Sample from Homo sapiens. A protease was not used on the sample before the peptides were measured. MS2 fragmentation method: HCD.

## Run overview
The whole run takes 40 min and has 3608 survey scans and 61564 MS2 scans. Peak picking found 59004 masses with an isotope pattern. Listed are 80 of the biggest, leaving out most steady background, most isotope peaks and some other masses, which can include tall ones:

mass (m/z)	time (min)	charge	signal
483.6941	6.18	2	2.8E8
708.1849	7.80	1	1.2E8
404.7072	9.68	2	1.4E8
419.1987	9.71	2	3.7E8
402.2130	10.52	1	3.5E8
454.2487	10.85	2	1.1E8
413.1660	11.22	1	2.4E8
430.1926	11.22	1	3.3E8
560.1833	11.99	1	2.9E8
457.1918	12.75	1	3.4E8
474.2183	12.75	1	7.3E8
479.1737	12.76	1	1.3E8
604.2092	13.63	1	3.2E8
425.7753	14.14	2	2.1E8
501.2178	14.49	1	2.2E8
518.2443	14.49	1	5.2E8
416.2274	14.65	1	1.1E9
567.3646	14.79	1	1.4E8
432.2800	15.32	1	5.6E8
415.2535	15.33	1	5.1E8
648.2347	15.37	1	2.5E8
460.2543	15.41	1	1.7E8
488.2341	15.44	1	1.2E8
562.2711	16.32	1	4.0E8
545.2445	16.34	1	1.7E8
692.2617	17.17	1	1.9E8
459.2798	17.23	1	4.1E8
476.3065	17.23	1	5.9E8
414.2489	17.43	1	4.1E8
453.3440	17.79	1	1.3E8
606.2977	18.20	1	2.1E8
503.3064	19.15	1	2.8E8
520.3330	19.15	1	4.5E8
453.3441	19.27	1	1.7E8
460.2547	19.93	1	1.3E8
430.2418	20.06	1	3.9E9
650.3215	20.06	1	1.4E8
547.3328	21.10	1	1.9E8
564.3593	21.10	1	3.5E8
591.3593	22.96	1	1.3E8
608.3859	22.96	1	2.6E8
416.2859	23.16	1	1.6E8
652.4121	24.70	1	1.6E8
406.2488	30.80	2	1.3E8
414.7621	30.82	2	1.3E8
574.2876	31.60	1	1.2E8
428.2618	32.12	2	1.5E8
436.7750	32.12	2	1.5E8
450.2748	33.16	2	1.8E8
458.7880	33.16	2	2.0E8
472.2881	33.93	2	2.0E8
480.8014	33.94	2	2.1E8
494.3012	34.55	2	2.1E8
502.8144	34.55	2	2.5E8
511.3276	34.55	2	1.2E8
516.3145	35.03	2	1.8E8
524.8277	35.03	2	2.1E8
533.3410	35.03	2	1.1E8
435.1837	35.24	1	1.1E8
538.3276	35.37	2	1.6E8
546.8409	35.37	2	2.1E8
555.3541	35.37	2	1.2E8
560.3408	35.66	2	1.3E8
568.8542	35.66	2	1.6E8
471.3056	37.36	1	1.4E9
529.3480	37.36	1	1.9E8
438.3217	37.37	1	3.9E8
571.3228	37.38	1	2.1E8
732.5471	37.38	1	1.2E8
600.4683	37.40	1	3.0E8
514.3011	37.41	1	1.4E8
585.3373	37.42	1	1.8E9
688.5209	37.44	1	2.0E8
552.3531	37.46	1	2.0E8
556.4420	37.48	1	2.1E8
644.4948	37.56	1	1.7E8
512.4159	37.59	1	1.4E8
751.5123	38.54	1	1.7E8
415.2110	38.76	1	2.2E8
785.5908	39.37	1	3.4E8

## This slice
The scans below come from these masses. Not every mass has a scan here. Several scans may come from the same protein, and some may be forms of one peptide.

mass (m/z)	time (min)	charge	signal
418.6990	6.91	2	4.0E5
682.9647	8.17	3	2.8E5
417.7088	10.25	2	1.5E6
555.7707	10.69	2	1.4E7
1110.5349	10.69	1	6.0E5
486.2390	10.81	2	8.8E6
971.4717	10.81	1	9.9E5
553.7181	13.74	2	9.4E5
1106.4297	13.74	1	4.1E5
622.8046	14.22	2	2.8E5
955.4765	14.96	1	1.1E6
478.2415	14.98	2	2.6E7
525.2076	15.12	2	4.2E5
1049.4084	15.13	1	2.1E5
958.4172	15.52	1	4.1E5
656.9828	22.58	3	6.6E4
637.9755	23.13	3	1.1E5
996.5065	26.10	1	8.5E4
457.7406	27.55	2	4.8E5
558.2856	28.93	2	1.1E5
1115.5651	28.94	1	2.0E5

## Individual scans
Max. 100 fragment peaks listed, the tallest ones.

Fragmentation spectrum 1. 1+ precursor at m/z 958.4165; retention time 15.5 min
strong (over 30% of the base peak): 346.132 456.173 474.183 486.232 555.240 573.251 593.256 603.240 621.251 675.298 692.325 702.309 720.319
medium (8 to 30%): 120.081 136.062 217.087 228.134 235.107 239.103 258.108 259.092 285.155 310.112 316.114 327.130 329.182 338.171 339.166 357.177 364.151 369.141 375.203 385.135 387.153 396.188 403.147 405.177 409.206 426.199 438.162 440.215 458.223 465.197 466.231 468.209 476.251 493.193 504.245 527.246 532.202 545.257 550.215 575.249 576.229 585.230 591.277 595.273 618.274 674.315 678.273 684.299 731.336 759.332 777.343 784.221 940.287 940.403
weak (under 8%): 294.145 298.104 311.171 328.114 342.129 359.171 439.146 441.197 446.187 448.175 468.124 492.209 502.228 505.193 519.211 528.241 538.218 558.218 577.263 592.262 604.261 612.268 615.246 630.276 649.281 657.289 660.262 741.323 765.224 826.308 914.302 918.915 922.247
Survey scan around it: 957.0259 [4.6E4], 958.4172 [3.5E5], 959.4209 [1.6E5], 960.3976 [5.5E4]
Assigned peaks: 120.081 imm F | 228.134 internal-GAV | 235.107 b(2) | 239.103 y(2) | 258.108 internal-EGA | 285.155 internal-GAVG | 298.104 internal-EEG-H2O | 316.114 internal-EEG | 338.171 y(3) | 357.177 internal-EGAV | 364.151 b(3) | 387.153 internal-EEGA | 403.147 internal-SEEG | 409.206 y(4) | 465.197 a(4) | 466.231 y(5) | 493.193 b(4) | 532.202 b(5)-H2O | 550.215 b(5) | 577.263 y(6)-H2O | 593.256 a(6) | 595.273 y(6) | 603.240 b(6)-H2O | 621.251 b(6) | 692.325 a(7) | 702.309 b(7)-H2O | 720.319 b(7) | 759.332 b(8)-H2O | 777.343 b(8) | 940.403 p-H2O
Sequence: FSEEGAVGY
How sure: 99%

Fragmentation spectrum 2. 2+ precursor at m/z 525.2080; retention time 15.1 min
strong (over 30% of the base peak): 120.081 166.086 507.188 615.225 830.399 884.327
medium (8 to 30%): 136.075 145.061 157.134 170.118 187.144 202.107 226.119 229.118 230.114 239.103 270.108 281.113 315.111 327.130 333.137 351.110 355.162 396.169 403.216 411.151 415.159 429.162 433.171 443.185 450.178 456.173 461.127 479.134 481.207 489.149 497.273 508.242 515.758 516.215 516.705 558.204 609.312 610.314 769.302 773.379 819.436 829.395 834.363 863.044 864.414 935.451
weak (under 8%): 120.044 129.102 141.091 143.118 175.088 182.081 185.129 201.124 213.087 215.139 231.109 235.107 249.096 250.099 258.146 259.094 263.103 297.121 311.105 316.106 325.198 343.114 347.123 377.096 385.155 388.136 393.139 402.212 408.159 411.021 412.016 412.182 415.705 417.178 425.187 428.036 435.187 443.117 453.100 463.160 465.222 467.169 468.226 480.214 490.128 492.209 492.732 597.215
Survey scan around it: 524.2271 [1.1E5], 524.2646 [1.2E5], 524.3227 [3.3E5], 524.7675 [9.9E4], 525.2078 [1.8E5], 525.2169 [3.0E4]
Assigned peaks: 120.081 imm F | 166.086 y(1) | 213.087 b(2) | 263.103 y(2)-H2O | 270.108 internal-PGD | 281.113 y(2) | 327.130 internal-GPGD | 411.151 b(4)-H2O | 417.178 y(4)-H2O | 429.162 b(4) | 435.187 y(4) | 492.209 y(5) | 558.204 b(5) | 597.215 b(6)-H2O | 615.225 b(6) | 769.302 b(8) | 884.327 b(9)
Sequence: DPSEEGPGDF
How sure: 99%

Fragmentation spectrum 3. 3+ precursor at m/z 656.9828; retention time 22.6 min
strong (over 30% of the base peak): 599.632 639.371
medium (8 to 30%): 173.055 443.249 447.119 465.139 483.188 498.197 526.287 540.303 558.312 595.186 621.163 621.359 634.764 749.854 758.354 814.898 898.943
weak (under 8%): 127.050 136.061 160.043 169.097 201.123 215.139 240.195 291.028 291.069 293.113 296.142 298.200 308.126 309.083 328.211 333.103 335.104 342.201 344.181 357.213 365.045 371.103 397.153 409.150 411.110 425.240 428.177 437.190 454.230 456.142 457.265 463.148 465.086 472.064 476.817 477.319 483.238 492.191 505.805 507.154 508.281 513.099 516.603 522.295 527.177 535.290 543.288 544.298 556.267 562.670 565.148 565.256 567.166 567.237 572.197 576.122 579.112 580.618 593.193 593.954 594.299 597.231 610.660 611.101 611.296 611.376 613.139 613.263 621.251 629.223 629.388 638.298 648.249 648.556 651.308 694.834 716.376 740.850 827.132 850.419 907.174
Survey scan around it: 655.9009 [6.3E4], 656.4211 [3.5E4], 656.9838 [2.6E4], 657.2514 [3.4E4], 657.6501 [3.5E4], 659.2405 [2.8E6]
Assigned peaks: 173.055 b(2) | 454.230 b(5) | 565.256 b(6)-NH3 | 599.632 y(16)+++ | 651.308 p-NH3+++ | 758.354 y(13)++ | 814.898 y(14)++ | 850.419 y(15)++ | 898.943 y(16)++
Sequence: GDPALQDAGDSSRKEYFI
How sure: 60%
Lower-ranked matches: something else (confidence 40%)

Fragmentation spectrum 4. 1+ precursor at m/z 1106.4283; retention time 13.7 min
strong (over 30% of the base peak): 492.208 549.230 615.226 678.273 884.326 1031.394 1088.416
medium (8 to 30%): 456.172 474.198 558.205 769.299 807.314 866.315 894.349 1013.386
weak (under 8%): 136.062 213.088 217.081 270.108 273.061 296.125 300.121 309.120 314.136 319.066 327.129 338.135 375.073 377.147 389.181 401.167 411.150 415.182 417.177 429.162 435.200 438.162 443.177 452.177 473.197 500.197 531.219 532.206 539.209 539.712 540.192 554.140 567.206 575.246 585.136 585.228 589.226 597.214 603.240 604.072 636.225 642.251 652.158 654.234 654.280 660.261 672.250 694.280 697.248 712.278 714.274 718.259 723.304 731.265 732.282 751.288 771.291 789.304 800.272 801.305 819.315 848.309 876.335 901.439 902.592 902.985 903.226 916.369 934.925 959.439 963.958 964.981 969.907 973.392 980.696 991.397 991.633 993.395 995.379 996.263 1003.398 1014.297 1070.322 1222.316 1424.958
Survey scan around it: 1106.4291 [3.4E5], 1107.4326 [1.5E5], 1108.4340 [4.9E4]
Compared with scan 2, this peptide measures about 57.02 Da heavier. The peaks in common include that scan's b(2), b(4), b(5), b(6), b(8) and b(9). Shifted by that mass: scan 2's y(2) to 338.135 (y(3) here), y(4) to 492.208 (y(5) here), y(5) to 549.230 (y(6) here).
Assigned peaks: 213.088 b(2) | 217.081 internal-SE | 270.108 internal-PGD | 296.125 internal-PSE-H2O | 300.121 b(3) | 314.136 internal-PSE | 327.129 internal-GPGD | 338.135 y(3) | 377.147 y(4)-H2O | 401.167 a(4) | 417.177 internal-PGDF | 429.162 b(4) | 443.177 internal-PSEE | 474.198 y(5)-H2O | 492.208 y(5) | 500.197 internal-PSEEG | 531.219 y(6)-H2O | 540.192 b(5)-H2O | 549.230 y(6) | 558.205 b(5) | 597.214 b(6)-H2O | 615.226 b(6) | 660.261 y(7)-H2O | 678.273 y(7) | 712.278 b(7) | 751.288 b(8)-H2O | 769.299 b(8) | 789.304 y(8)-H2O | 807.314 y(8) | 866.315 b(9)-H2O | 876.335 y(9)-H2O | 884.326 b(9) | 894.349 y(9) | 973.392 y(10)-H2O | 991.397 y(10) | 1003.398 a(10) | 1013.386 b(10)-H2O | 1031.394 b(10) | 1088.416 p-H2O
Sequence: DPSEEGPGDFG
How sure: 99%

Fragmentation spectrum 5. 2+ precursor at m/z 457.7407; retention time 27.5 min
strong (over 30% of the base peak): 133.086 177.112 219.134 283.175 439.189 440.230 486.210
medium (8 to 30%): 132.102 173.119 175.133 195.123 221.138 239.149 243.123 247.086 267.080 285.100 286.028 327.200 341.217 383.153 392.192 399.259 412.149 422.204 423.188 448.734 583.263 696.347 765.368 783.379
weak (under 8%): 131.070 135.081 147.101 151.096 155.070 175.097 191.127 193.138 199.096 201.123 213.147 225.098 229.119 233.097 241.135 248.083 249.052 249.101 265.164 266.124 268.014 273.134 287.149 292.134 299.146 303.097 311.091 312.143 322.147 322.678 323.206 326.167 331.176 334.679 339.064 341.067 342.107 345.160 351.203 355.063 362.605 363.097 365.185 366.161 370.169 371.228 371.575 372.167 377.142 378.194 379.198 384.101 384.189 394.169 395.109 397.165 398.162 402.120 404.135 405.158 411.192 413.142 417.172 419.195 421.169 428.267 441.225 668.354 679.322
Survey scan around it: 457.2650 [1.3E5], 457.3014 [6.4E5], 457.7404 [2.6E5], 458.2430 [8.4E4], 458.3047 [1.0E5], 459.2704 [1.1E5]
Assigned peaks: 132.102 y(1) | 201.123 y(2)-H2O | 219.134 y(2) | 225.098 b(2) | 292.134 b(5)++ | 372.167 b(3) | 392.192 b(7)++ | 448.734 p-H2O++ | 486.210 b(4) | 583.263 b(5) | 668.354 a(6) | 679.322 b(6)-NH3 | 696.347 b(6) | 765.368 b(7)-H2O | 783.379 b(7)
Sequence: SHFNPLSL
How sure: 98%

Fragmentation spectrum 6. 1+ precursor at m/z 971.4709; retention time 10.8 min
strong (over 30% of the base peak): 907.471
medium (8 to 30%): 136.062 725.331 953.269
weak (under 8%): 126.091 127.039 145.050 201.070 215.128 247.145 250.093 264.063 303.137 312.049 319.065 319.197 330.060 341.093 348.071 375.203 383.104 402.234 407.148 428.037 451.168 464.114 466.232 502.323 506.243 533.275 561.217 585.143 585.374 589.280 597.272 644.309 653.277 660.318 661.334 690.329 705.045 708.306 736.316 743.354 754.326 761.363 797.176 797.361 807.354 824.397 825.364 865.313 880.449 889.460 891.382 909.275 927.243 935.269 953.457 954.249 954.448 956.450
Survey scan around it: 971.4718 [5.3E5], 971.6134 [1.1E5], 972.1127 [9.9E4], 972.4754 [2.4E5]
Assigned peaks: 247.145 b(2) | 319.197 y(3) | 375.203 b(3) | 402.234 y(4)-CH4SO | 451.168 internal-MM[Oxidation]TA | 466.232 y(4) | 506.243 b(4) | 533.275 y(5)-CH4SO | 589.280 b(5)-CH4SO | 597.272 y(5) | 653.277 b(5) | 661.334 y(6)-CH4SO | 690.329 b(6)-CH4SO | 708.306 y(6)-NH3 | 725.331 y(6) | 736.316 b(6)-H2O | 754.326 b(6) | 761.363 b(7)-CH4SO | 807.354 b(7)-H2O | 824.397 y(7) | 825.364 b(7) | 907.471 p-CH4SO | 953.457 p-H2O | 954.448 p-NH3
Sequence: FVQMM[Oxidation]TAK
How sure: 99%

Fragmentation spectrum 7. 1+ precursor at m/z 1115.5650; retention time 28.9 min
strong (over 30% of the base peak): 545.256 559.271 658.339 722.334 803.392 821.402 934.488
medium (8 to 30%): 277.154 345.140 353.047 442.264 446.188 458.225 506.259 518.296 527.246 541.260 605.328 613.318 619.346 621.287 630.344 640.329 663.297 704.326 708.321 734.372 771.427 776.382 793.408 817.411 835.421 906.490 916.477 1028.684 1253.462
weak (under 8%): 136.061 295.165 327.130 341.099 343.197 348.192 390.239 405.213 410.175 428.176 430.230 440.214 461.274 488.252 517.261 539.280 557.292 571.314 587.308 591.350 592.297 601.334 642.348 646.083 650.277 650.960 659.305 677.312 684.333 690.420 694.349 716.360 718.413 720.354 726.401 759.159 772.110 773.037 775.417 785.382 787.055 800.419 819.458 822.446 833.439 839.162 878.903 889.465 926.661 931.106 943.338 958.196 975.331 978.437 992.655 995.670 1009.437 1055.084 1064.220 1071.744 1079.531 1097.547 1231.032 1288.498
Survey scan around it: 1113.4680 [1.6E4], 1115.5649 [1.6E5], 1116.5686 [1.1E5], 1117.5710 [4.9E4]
Assigned peaks: 277.154 y(2)-H2O | 295.165 y(2) | 343.197 internal-TGAL | 345.140 internal-DTGA | 348.192 internal-ALY | 390.239 internal-LYL | 405.213 internal-GALY | 458.225 y(3) | 461.274 internal-ALYL | 517.261 a(6) | 527.246 b(6)-H2O | 545.256 b(6) | 571.314 y(4) | 630.344 a(7) | 640.329 b(7)-H2O | 642.348 y(5) | 658.339 b(7) | 793.408 a(8) | 800.419 y(7) | 803.392 b(8)-H2O | 821.402 b(8) | 906.490 a(9) | 916.477 b(9)-H2O | 934.488 b(9) | 1097.547 p-H2O
Sequence: VTDTGALYLY
How sure: 99%

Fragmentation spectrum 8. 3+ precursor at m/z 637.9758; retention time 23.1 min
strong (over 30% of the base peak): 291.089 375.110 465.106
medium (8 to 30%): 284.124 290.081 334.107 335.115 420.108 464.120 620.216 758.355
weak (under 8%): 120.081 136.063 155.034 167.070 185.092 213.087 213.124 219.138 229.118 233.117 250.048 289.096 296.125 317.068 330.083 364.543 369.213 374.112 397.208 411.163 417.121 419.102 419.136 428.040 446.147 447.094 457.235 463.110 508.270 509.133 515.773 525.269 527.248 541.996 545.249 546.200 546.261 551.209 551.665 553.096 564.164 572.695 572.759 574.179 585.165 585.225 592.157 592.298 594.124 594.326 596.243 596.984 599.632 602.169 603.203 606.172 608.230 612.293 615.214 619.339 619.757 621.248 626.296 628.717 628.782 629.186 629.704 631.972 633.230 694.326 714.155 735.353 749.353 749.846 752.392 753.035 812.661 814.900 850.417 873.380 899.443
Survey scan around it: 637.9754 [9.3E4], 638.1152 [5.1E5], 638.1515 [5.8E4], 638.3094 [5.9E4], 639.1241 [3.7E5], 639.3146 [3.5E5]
Assigned peaks: 120.081 imm F | 185.092 a(2) | 213.087 b(2) | 284.124 b(3) | 369.213 a(4) | 397.208 b(4) | 525.269 b(5) | 599.632 y(16)+++ | 631.972 p-H2O+++ | 694.326 y(12)++ | 749.353 y(13)-H2O++ | 749.846 y(13)-NH3++ | 758.355 y(13)++ | 814.900 y(14)++ | 850.417 y(15)++
Sequence: DPALQDAGDSSRKEYFI
How sure: 90%

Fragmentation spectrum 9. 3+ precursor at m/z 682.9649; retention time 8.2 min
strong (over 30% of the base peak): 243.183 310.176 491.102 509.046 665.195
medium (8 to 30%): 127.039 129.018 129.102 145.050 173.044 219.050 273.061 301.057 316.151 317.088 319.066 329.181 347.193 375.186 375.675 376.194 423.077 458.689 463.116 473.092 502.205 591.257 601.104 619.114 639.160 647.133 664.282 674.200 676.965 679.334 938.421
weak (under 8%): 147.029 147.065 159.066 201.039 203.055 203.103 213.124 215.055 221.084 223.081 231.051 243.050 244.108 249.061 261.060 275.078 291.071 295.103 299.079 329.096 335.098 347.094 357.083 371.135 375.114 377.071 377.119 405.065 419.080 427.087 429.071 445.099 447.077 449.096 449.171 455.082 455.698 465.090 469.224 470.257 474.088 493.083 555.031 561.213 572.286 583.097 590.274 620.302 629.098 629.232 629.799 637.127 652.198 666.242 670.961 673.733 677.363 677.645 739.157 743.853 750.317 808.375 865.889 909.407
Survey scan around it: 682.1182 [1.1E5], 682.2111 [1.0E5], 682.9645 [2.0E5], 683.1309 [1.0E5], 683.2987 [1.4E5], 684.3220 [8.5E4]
Assigned peaks: 316.151 y(3) | 572.286 y(12)++ | 629.799 y(13)++ | 676.965 p-H2O+++ | 679.334 y(14)++ | 743.853 y(15)++ | 808.375 y(16)++ | 865.889 y(17)++ | 909.407 y(18)++
Sequence: GDGSDEEVDGKADGAEAKPAE
How sure: 90%

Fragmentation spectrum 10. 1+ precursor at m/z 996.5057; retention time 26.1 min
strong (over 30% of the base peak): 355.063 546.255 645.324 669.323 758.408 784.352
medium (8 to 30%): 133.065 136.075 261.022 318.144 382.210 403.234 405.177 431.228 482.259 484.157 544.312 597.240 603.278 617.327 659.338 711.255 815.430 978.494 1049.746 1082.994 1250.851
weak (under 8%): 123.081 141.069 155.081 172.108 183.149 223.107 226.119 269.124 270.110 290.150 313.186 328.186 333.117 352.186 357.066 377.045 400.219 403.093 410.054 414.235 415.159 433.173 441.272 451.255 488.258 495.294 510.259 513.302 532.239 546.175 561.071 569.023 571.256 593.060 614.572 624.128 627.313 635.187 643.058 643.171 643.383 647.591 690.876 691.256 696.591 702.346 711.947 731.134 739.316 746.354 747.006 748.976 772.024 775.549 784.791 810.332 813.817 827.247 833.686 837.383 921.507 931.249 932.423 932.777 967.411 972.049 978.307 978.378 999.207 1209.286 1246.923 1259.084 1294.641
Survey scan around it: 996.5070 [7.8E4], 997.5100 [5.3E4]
Assigned peaks: 136.075 imm Y | 270.110 internal-DPG | 318.144 internal-PGY | 328.186 b(3) | 352.186 y(3) | 431.228 internal-PGYL | 433.173 internal-DPGY | 482.259 b(5) | 617.327 a(6) | 627.313 b(6)-H2O | 645.324 b(6) | 669.323 y(6) | 758.408 b(7) | 784.352 y(7) | 815.430 b(8) | 978.494 p-H2O
Sequence: IVDPGYLGY
How sure: 99%

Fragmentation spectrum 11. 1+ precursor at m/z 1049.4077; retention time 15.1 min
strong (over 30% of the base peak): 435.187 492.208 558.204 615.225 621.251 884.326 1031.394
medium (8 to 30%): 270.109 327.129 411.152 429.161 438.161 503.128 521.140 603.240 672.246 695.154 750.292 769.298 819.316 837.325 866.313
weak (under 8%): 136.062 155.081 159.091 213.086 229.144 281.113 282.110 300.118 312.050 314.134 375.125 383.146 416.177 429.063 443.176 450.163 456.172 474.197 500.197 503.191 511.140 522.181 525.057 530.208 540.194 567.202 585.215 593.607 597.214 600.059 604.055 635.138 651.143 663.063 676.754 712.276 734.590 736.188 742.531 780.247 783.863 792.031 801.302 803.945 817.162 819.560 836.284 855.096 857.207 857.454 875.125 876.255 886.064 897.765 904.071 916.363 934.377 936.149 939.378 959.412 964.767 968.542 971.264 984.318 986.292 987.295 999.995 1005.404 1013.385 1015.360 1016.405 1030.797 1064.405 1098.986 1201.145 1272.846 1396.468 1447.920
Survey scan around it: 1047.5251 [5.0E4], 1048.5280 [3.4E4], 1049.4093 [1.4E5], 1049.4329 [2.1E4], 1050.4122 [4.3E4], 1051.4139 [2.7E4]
Same neutral mass as scan 2, in a different charge state and at about the same time. Recurring here: that scan's b(4), b(5), b(6), b(8), b(9), y(2), y(4) and y(5).
Assigned peaks: 155.081 internal-GP | 213.086 b(2) | 270.109 internal-PGD | 281.113 y(2) | 300.118 b(3) | 314.134 internal-PSE | 327.129 internal-GPGD | 429.161 b(4) | 435.187 y(4) | 443.176 internal-PSEE | 474.197 y(5)-H2O | 492.208 y(5) | 500.197 internal-PSEEG | 530.208 a(5) | 540.194 b(5)-H2O | 558.204 b(5) | 597.214 b(6)-H2O | 603.240 y(6)-H2O | 615.225 b(6) | 621.251 y(6) | 712.276 b(7) | 750.292 y(7) | 769.298 b(8) | 819.316 y(8)-H2O | 837.325 y(8) | 866.313 b(9)-H2O | 884.326 b(9) | 916.363 y(9)-H2O | 934.377 y(9) | 1031.394 p-H2O
Sequence: DPSEEGPGDF
How sure: 99%

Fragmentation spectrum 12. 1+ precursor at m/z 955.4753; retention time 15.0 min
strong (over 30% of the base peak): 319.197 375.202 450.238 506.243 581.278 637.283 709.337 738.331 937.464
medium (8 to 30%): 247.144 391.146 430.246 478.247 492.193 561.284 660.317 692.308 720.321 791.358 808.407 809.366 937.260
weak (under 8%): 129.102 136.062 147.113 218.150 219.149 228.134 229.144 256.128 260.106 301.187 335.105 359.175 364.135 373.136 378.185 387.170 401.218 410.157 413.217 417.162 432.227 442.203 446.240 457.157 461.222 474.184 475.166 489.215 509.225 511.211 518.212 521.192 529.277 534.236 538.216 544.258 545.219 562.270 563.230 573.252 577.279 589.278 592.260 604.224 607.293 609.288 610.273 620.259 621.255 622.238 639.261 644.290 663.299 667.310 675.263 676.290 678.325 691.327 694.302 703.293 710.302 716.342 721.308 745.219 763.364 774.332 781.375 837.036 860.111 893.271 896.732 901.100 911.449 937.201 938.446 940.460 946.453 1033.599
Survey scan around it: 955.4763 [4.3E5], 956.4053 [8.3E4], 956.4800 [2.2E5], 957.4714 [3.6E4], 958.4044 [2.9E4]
Against scan 6, the neutral mass is about 16.00 Da lighter. The peaks in common include scan 6's b(2), b(3), b(4) and y(3). Shifted by that mass: scan 6's b(5) to 637.283, b(6) to 738.331, b(7) to 809.366, y(4) to 450.238, y(5) to 581.278.
Assigned peaks: 129.102 y(1)-H2O | 147.113 y(1) | 218.150 y(2) | 219.149 a(2) | 228.134 internal-VQ | 247.144 b(2) | 260.106 internal-QM | 301.187 y(3)-H2O | 319.197 y(3) | 359.175 internal-VQM | 364.135 internal-MMT | 375.202 b(3) | 391.146 internal-QMM | 432.227 y(4)-H2O | 450.238 y(4) | 478.247 a(4) | 489.215 b(4)-NH3 | 492.193 internal-QMMT | 506.243 b(4) | 581.278 y(5) | 609.288 a(5) | 620.259 b(5)-NH3 | 637.283 b(5) | 691.327 y(6)-H2O | 692.308 y(6)-NH3 | 709.337 y(6) | 720.321 b(6)-H2O | 721.308 b(6)-NH3 | 738.331 b(6) | 781.375 a(7) | 791.358 b(7)-H2O | 808.407 y(7) | 809.366 b(7) | 937.464 p-H2O | 938.446 p-NH3
Sequence: FVQMMTAK
How sure: 99%

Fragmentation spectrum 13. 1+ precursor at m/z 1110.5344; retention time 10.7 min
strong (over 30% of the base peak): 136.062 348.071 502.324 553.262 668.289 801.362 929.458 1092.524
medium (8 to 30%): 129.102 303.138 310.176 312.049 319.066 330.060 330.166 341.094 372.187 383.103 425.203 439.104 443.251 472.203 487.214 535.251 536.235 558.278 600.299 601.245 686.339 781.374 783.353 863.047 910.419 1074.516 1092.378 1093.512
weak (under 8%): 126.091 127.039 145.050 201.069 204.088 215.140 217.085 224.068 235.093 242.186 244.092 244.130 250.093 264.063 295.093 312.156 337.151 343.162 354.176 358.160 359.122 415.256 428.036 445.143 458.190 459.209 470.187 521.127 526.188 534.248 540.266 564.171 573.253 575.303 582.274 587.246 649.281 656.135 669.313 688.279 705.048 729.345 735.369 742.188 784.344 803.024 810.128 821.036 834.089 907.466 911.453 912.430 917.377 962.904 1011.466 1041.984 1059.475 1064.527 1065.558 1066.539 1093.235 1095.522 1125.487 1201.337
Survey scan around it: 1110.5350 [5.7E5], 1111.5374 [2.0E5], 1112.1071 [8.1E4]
Assigned peaks: 244.092 internal-DQ | 244.130 internal-DK | 310.176 y(2) | 330.166 b(3) | 358.160 internal-EID | 359.122 internal-DQD | 372.187 internal-QDK | 415.256 a(4) | 425.203 y(3) | 443.251 b(4) | 459.209 internal-TEID | 472.203 internal-IDQD | 487.214 internal-DQDK | 535.251 y(4)-H2O | 536.235 y(4)-NH3 | 540.266 b(5)-H2O | 553.262 y(4) | 558.278 b(5) | 668.289 y(5) | 669.313 b(6)-NH3 | 686.339 b(6) | 781.374 y(6) | 783.353 b(7)-H2O | 801.362 b(7) | 910.419 y(7) | 911.453 b(8)-H2O | 912.430 b(8)-NH3 | 929.458 b(8) | 1011.466 y(8) | 1092.524 p-H2O | 1093.512 p-NH3
Sequence: VTEIDQDKY
How sure: 99%

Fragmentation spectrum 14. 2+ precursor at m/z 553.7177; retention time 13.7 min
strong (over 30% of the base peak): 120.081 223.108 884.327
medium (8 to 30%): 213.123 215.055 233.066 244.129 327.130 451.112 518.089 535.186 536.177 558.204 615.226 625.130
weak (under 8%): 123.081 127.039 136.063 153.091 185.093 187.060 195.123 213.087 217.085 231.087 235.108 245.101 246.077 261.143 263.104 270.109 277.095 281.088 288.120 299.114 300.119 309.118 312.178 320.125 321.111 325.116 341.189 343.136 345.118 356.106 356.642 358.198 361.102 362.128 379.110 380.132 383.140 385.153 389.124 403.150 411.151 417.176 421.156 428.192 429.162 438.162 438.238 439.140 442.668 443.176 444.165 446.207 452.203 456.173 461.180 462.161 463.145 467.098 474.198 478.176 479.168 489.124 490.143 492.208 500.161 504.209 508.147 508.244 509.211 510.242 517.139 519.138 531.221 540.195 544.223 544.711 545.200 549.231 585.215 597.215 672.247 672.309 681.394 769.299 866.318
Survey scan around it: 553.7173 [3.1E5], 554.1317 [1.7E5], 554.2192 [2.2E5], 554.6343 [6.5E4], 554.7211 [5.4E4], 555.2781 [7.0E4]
The same neutral mass as scan 4, at another charge and at about the same time. The peaks in common include that scan's b(3), b(4), b(5), b(6), b(8), b(9), y(5) and y(6).
Assigned peaks: 120.081 imm F | 185.093 a(2) | 213.087 b(2) | 223.108 y(2) | 235.108 internal-DF-CO | 263.104 internal-DF | 270.109 internal-PGD | 300.119 b(3) | 320.125 y(3)-H2O | 327.130 internal-GPGD | 411.151 b(4)-H2O | 417.176 internal-PGDF | 429.162 b(4) | 443.176 internal-PSEE | 474.198 y(5)-H2O | 492.208 y(5) | 531.221 y(6)-H2O | 540.195 b(5)-H2O | 544.711 p-H2O++ | 545.200 p-NH3++ | 549.231 y(6) | 558.204 b(5) | 597.215 b(6)-H2O | 615.226 b(6) | 769.299 b(8) | 866.318 b(9)-H2O | 884.327 b(9)
Sequence: DPSEEGPGDFG
How sure: 98%

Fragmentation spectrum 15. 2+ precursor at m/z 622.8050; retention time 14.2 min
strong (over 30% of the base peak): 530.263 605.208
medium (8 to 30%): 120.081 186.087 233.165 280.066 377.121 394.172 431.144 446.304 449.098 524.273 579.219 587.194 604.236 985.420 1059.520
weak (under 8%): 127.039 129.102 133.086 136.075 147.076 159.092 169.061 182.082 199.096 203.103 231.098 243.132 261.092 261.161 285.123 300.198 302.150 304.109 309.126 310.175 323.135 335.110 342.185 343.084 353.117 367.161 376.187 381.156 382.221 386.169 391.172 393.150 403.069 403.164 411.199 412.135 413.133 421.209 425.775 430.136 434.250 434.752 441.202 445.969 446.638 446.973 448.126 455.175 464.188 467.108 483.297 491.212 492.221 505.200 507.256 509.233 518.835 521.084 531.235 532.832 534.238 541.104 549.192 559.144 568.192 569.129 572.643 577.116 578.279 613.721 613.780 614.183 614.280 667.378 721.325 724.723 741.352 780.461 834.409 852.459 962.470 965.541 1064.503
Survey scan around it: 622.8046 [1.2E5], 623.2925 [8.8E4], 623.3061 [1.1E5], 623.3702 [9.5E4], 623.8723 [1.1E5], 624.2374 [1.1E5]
Assigned peaks: none
Sequence: unidentified

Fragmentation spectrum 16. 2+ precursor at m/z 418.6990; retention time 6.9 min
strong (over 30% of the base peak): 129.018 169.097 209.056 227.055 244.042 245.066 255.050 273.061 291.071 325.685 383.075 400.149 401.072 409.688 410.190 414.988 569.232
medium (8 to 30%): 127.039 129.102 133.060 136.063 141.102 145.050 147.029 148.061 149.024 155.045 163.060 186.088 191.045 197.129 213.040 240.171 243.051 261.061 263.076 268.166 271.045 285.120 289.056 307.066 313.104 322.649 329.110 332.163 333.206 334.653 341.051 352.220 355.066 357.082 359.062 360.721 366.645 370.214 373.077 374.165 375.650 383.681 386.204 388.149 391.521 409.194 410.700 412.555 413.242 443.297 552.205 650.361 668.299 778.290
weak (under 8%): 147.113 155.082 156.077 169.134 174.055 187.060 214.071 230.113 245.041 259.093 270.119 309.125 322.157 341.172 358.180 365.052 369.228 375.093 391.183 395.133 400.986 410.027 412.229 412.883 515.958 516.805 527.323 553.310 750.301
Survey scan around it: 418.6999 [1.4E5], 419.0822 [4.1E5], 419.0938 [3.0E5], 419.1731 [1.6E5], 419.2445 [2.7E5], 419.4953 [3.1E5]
Assigned peaks: 141.102 a(2) | 156.077 y(1) | 169.097 b(2) | 240.171 a(3) | 268.166 b(3) | 270.119 y(2) | 285.120 y(5)++ | 334.653 y(6)++ | 410.190 p-NH3++ | 552.205 y(5)-NH3 | 569.232 y(5) | 668.299 y(6)
Sequence: APVPSDNH
How sure: 75%
Lower-ranked matches: something else (confidence 25%)

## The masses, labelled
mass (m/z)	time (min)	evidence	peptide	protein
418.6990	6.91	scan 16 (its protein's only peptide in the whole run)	APVPSDNH (uncertain)	APOE, if the peptide is right (rests on one peptide)
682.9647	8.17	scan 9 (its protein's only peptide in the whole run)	GDGSDEEVDGKADGAEAKPAE	MYH9 (rests on one peptide)
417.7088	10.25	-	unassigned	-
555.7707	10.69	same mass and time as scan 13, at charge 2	VTEIDQDKY	FLNA
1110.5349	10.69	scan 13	VTEIDQDKY	FLNA
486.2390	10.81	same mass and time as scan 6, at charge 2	FVQMM[Oxidation]TAK	CALM1
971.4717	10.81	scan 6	FVQMM[Oxidation]TAK	CALM1
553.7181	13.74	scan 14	DPSEEGPGDFG	DELE1
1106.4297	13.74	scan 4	DPSEEGPGDFG	DELE1
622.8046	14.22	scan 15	unassigned	-
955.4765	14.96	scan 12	FVQMMTAK	CALM1
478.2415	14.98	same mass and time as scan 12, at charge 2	FVQMMTAK	CALM1
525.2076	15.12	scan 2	DPSEEGPGDF	DELE1
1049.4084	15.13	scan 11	DPSEEGPGDF	DELE1
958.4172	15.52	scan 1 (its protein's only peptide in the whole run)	FSEEGAVGY	NFE2L1 (rests on one peptide)
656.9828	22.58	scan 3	GDPALQDAGDSSRKEYFI (uncertain)	GYPC, if the peptide is right
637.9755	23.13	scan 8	DPALQDAGDSSRKEYFI	GYPC
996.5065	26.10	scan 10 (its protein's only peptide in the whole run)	IVDPGYLGY	IL13RA2 (rests on one peptide)
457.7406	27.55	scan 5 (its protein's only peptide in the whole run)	SHFNPLSL	SERPINE2 (rests on one peptide)
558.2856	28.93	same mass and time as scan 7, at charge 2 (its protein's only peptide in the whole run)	VTDTGALYLY	WDR6 (rests on one peptide)
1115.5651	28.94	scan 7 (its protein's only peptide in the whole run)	VTDTGALYLY	WDR6 (rests on one peptide)

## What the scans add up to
- Scans 2, 4, 11 and 14: 2 peptides of DAP3-binding cell death enhancer 1 (DELE1, Q14154). These scans cover residues 186-196 of its 515 residues.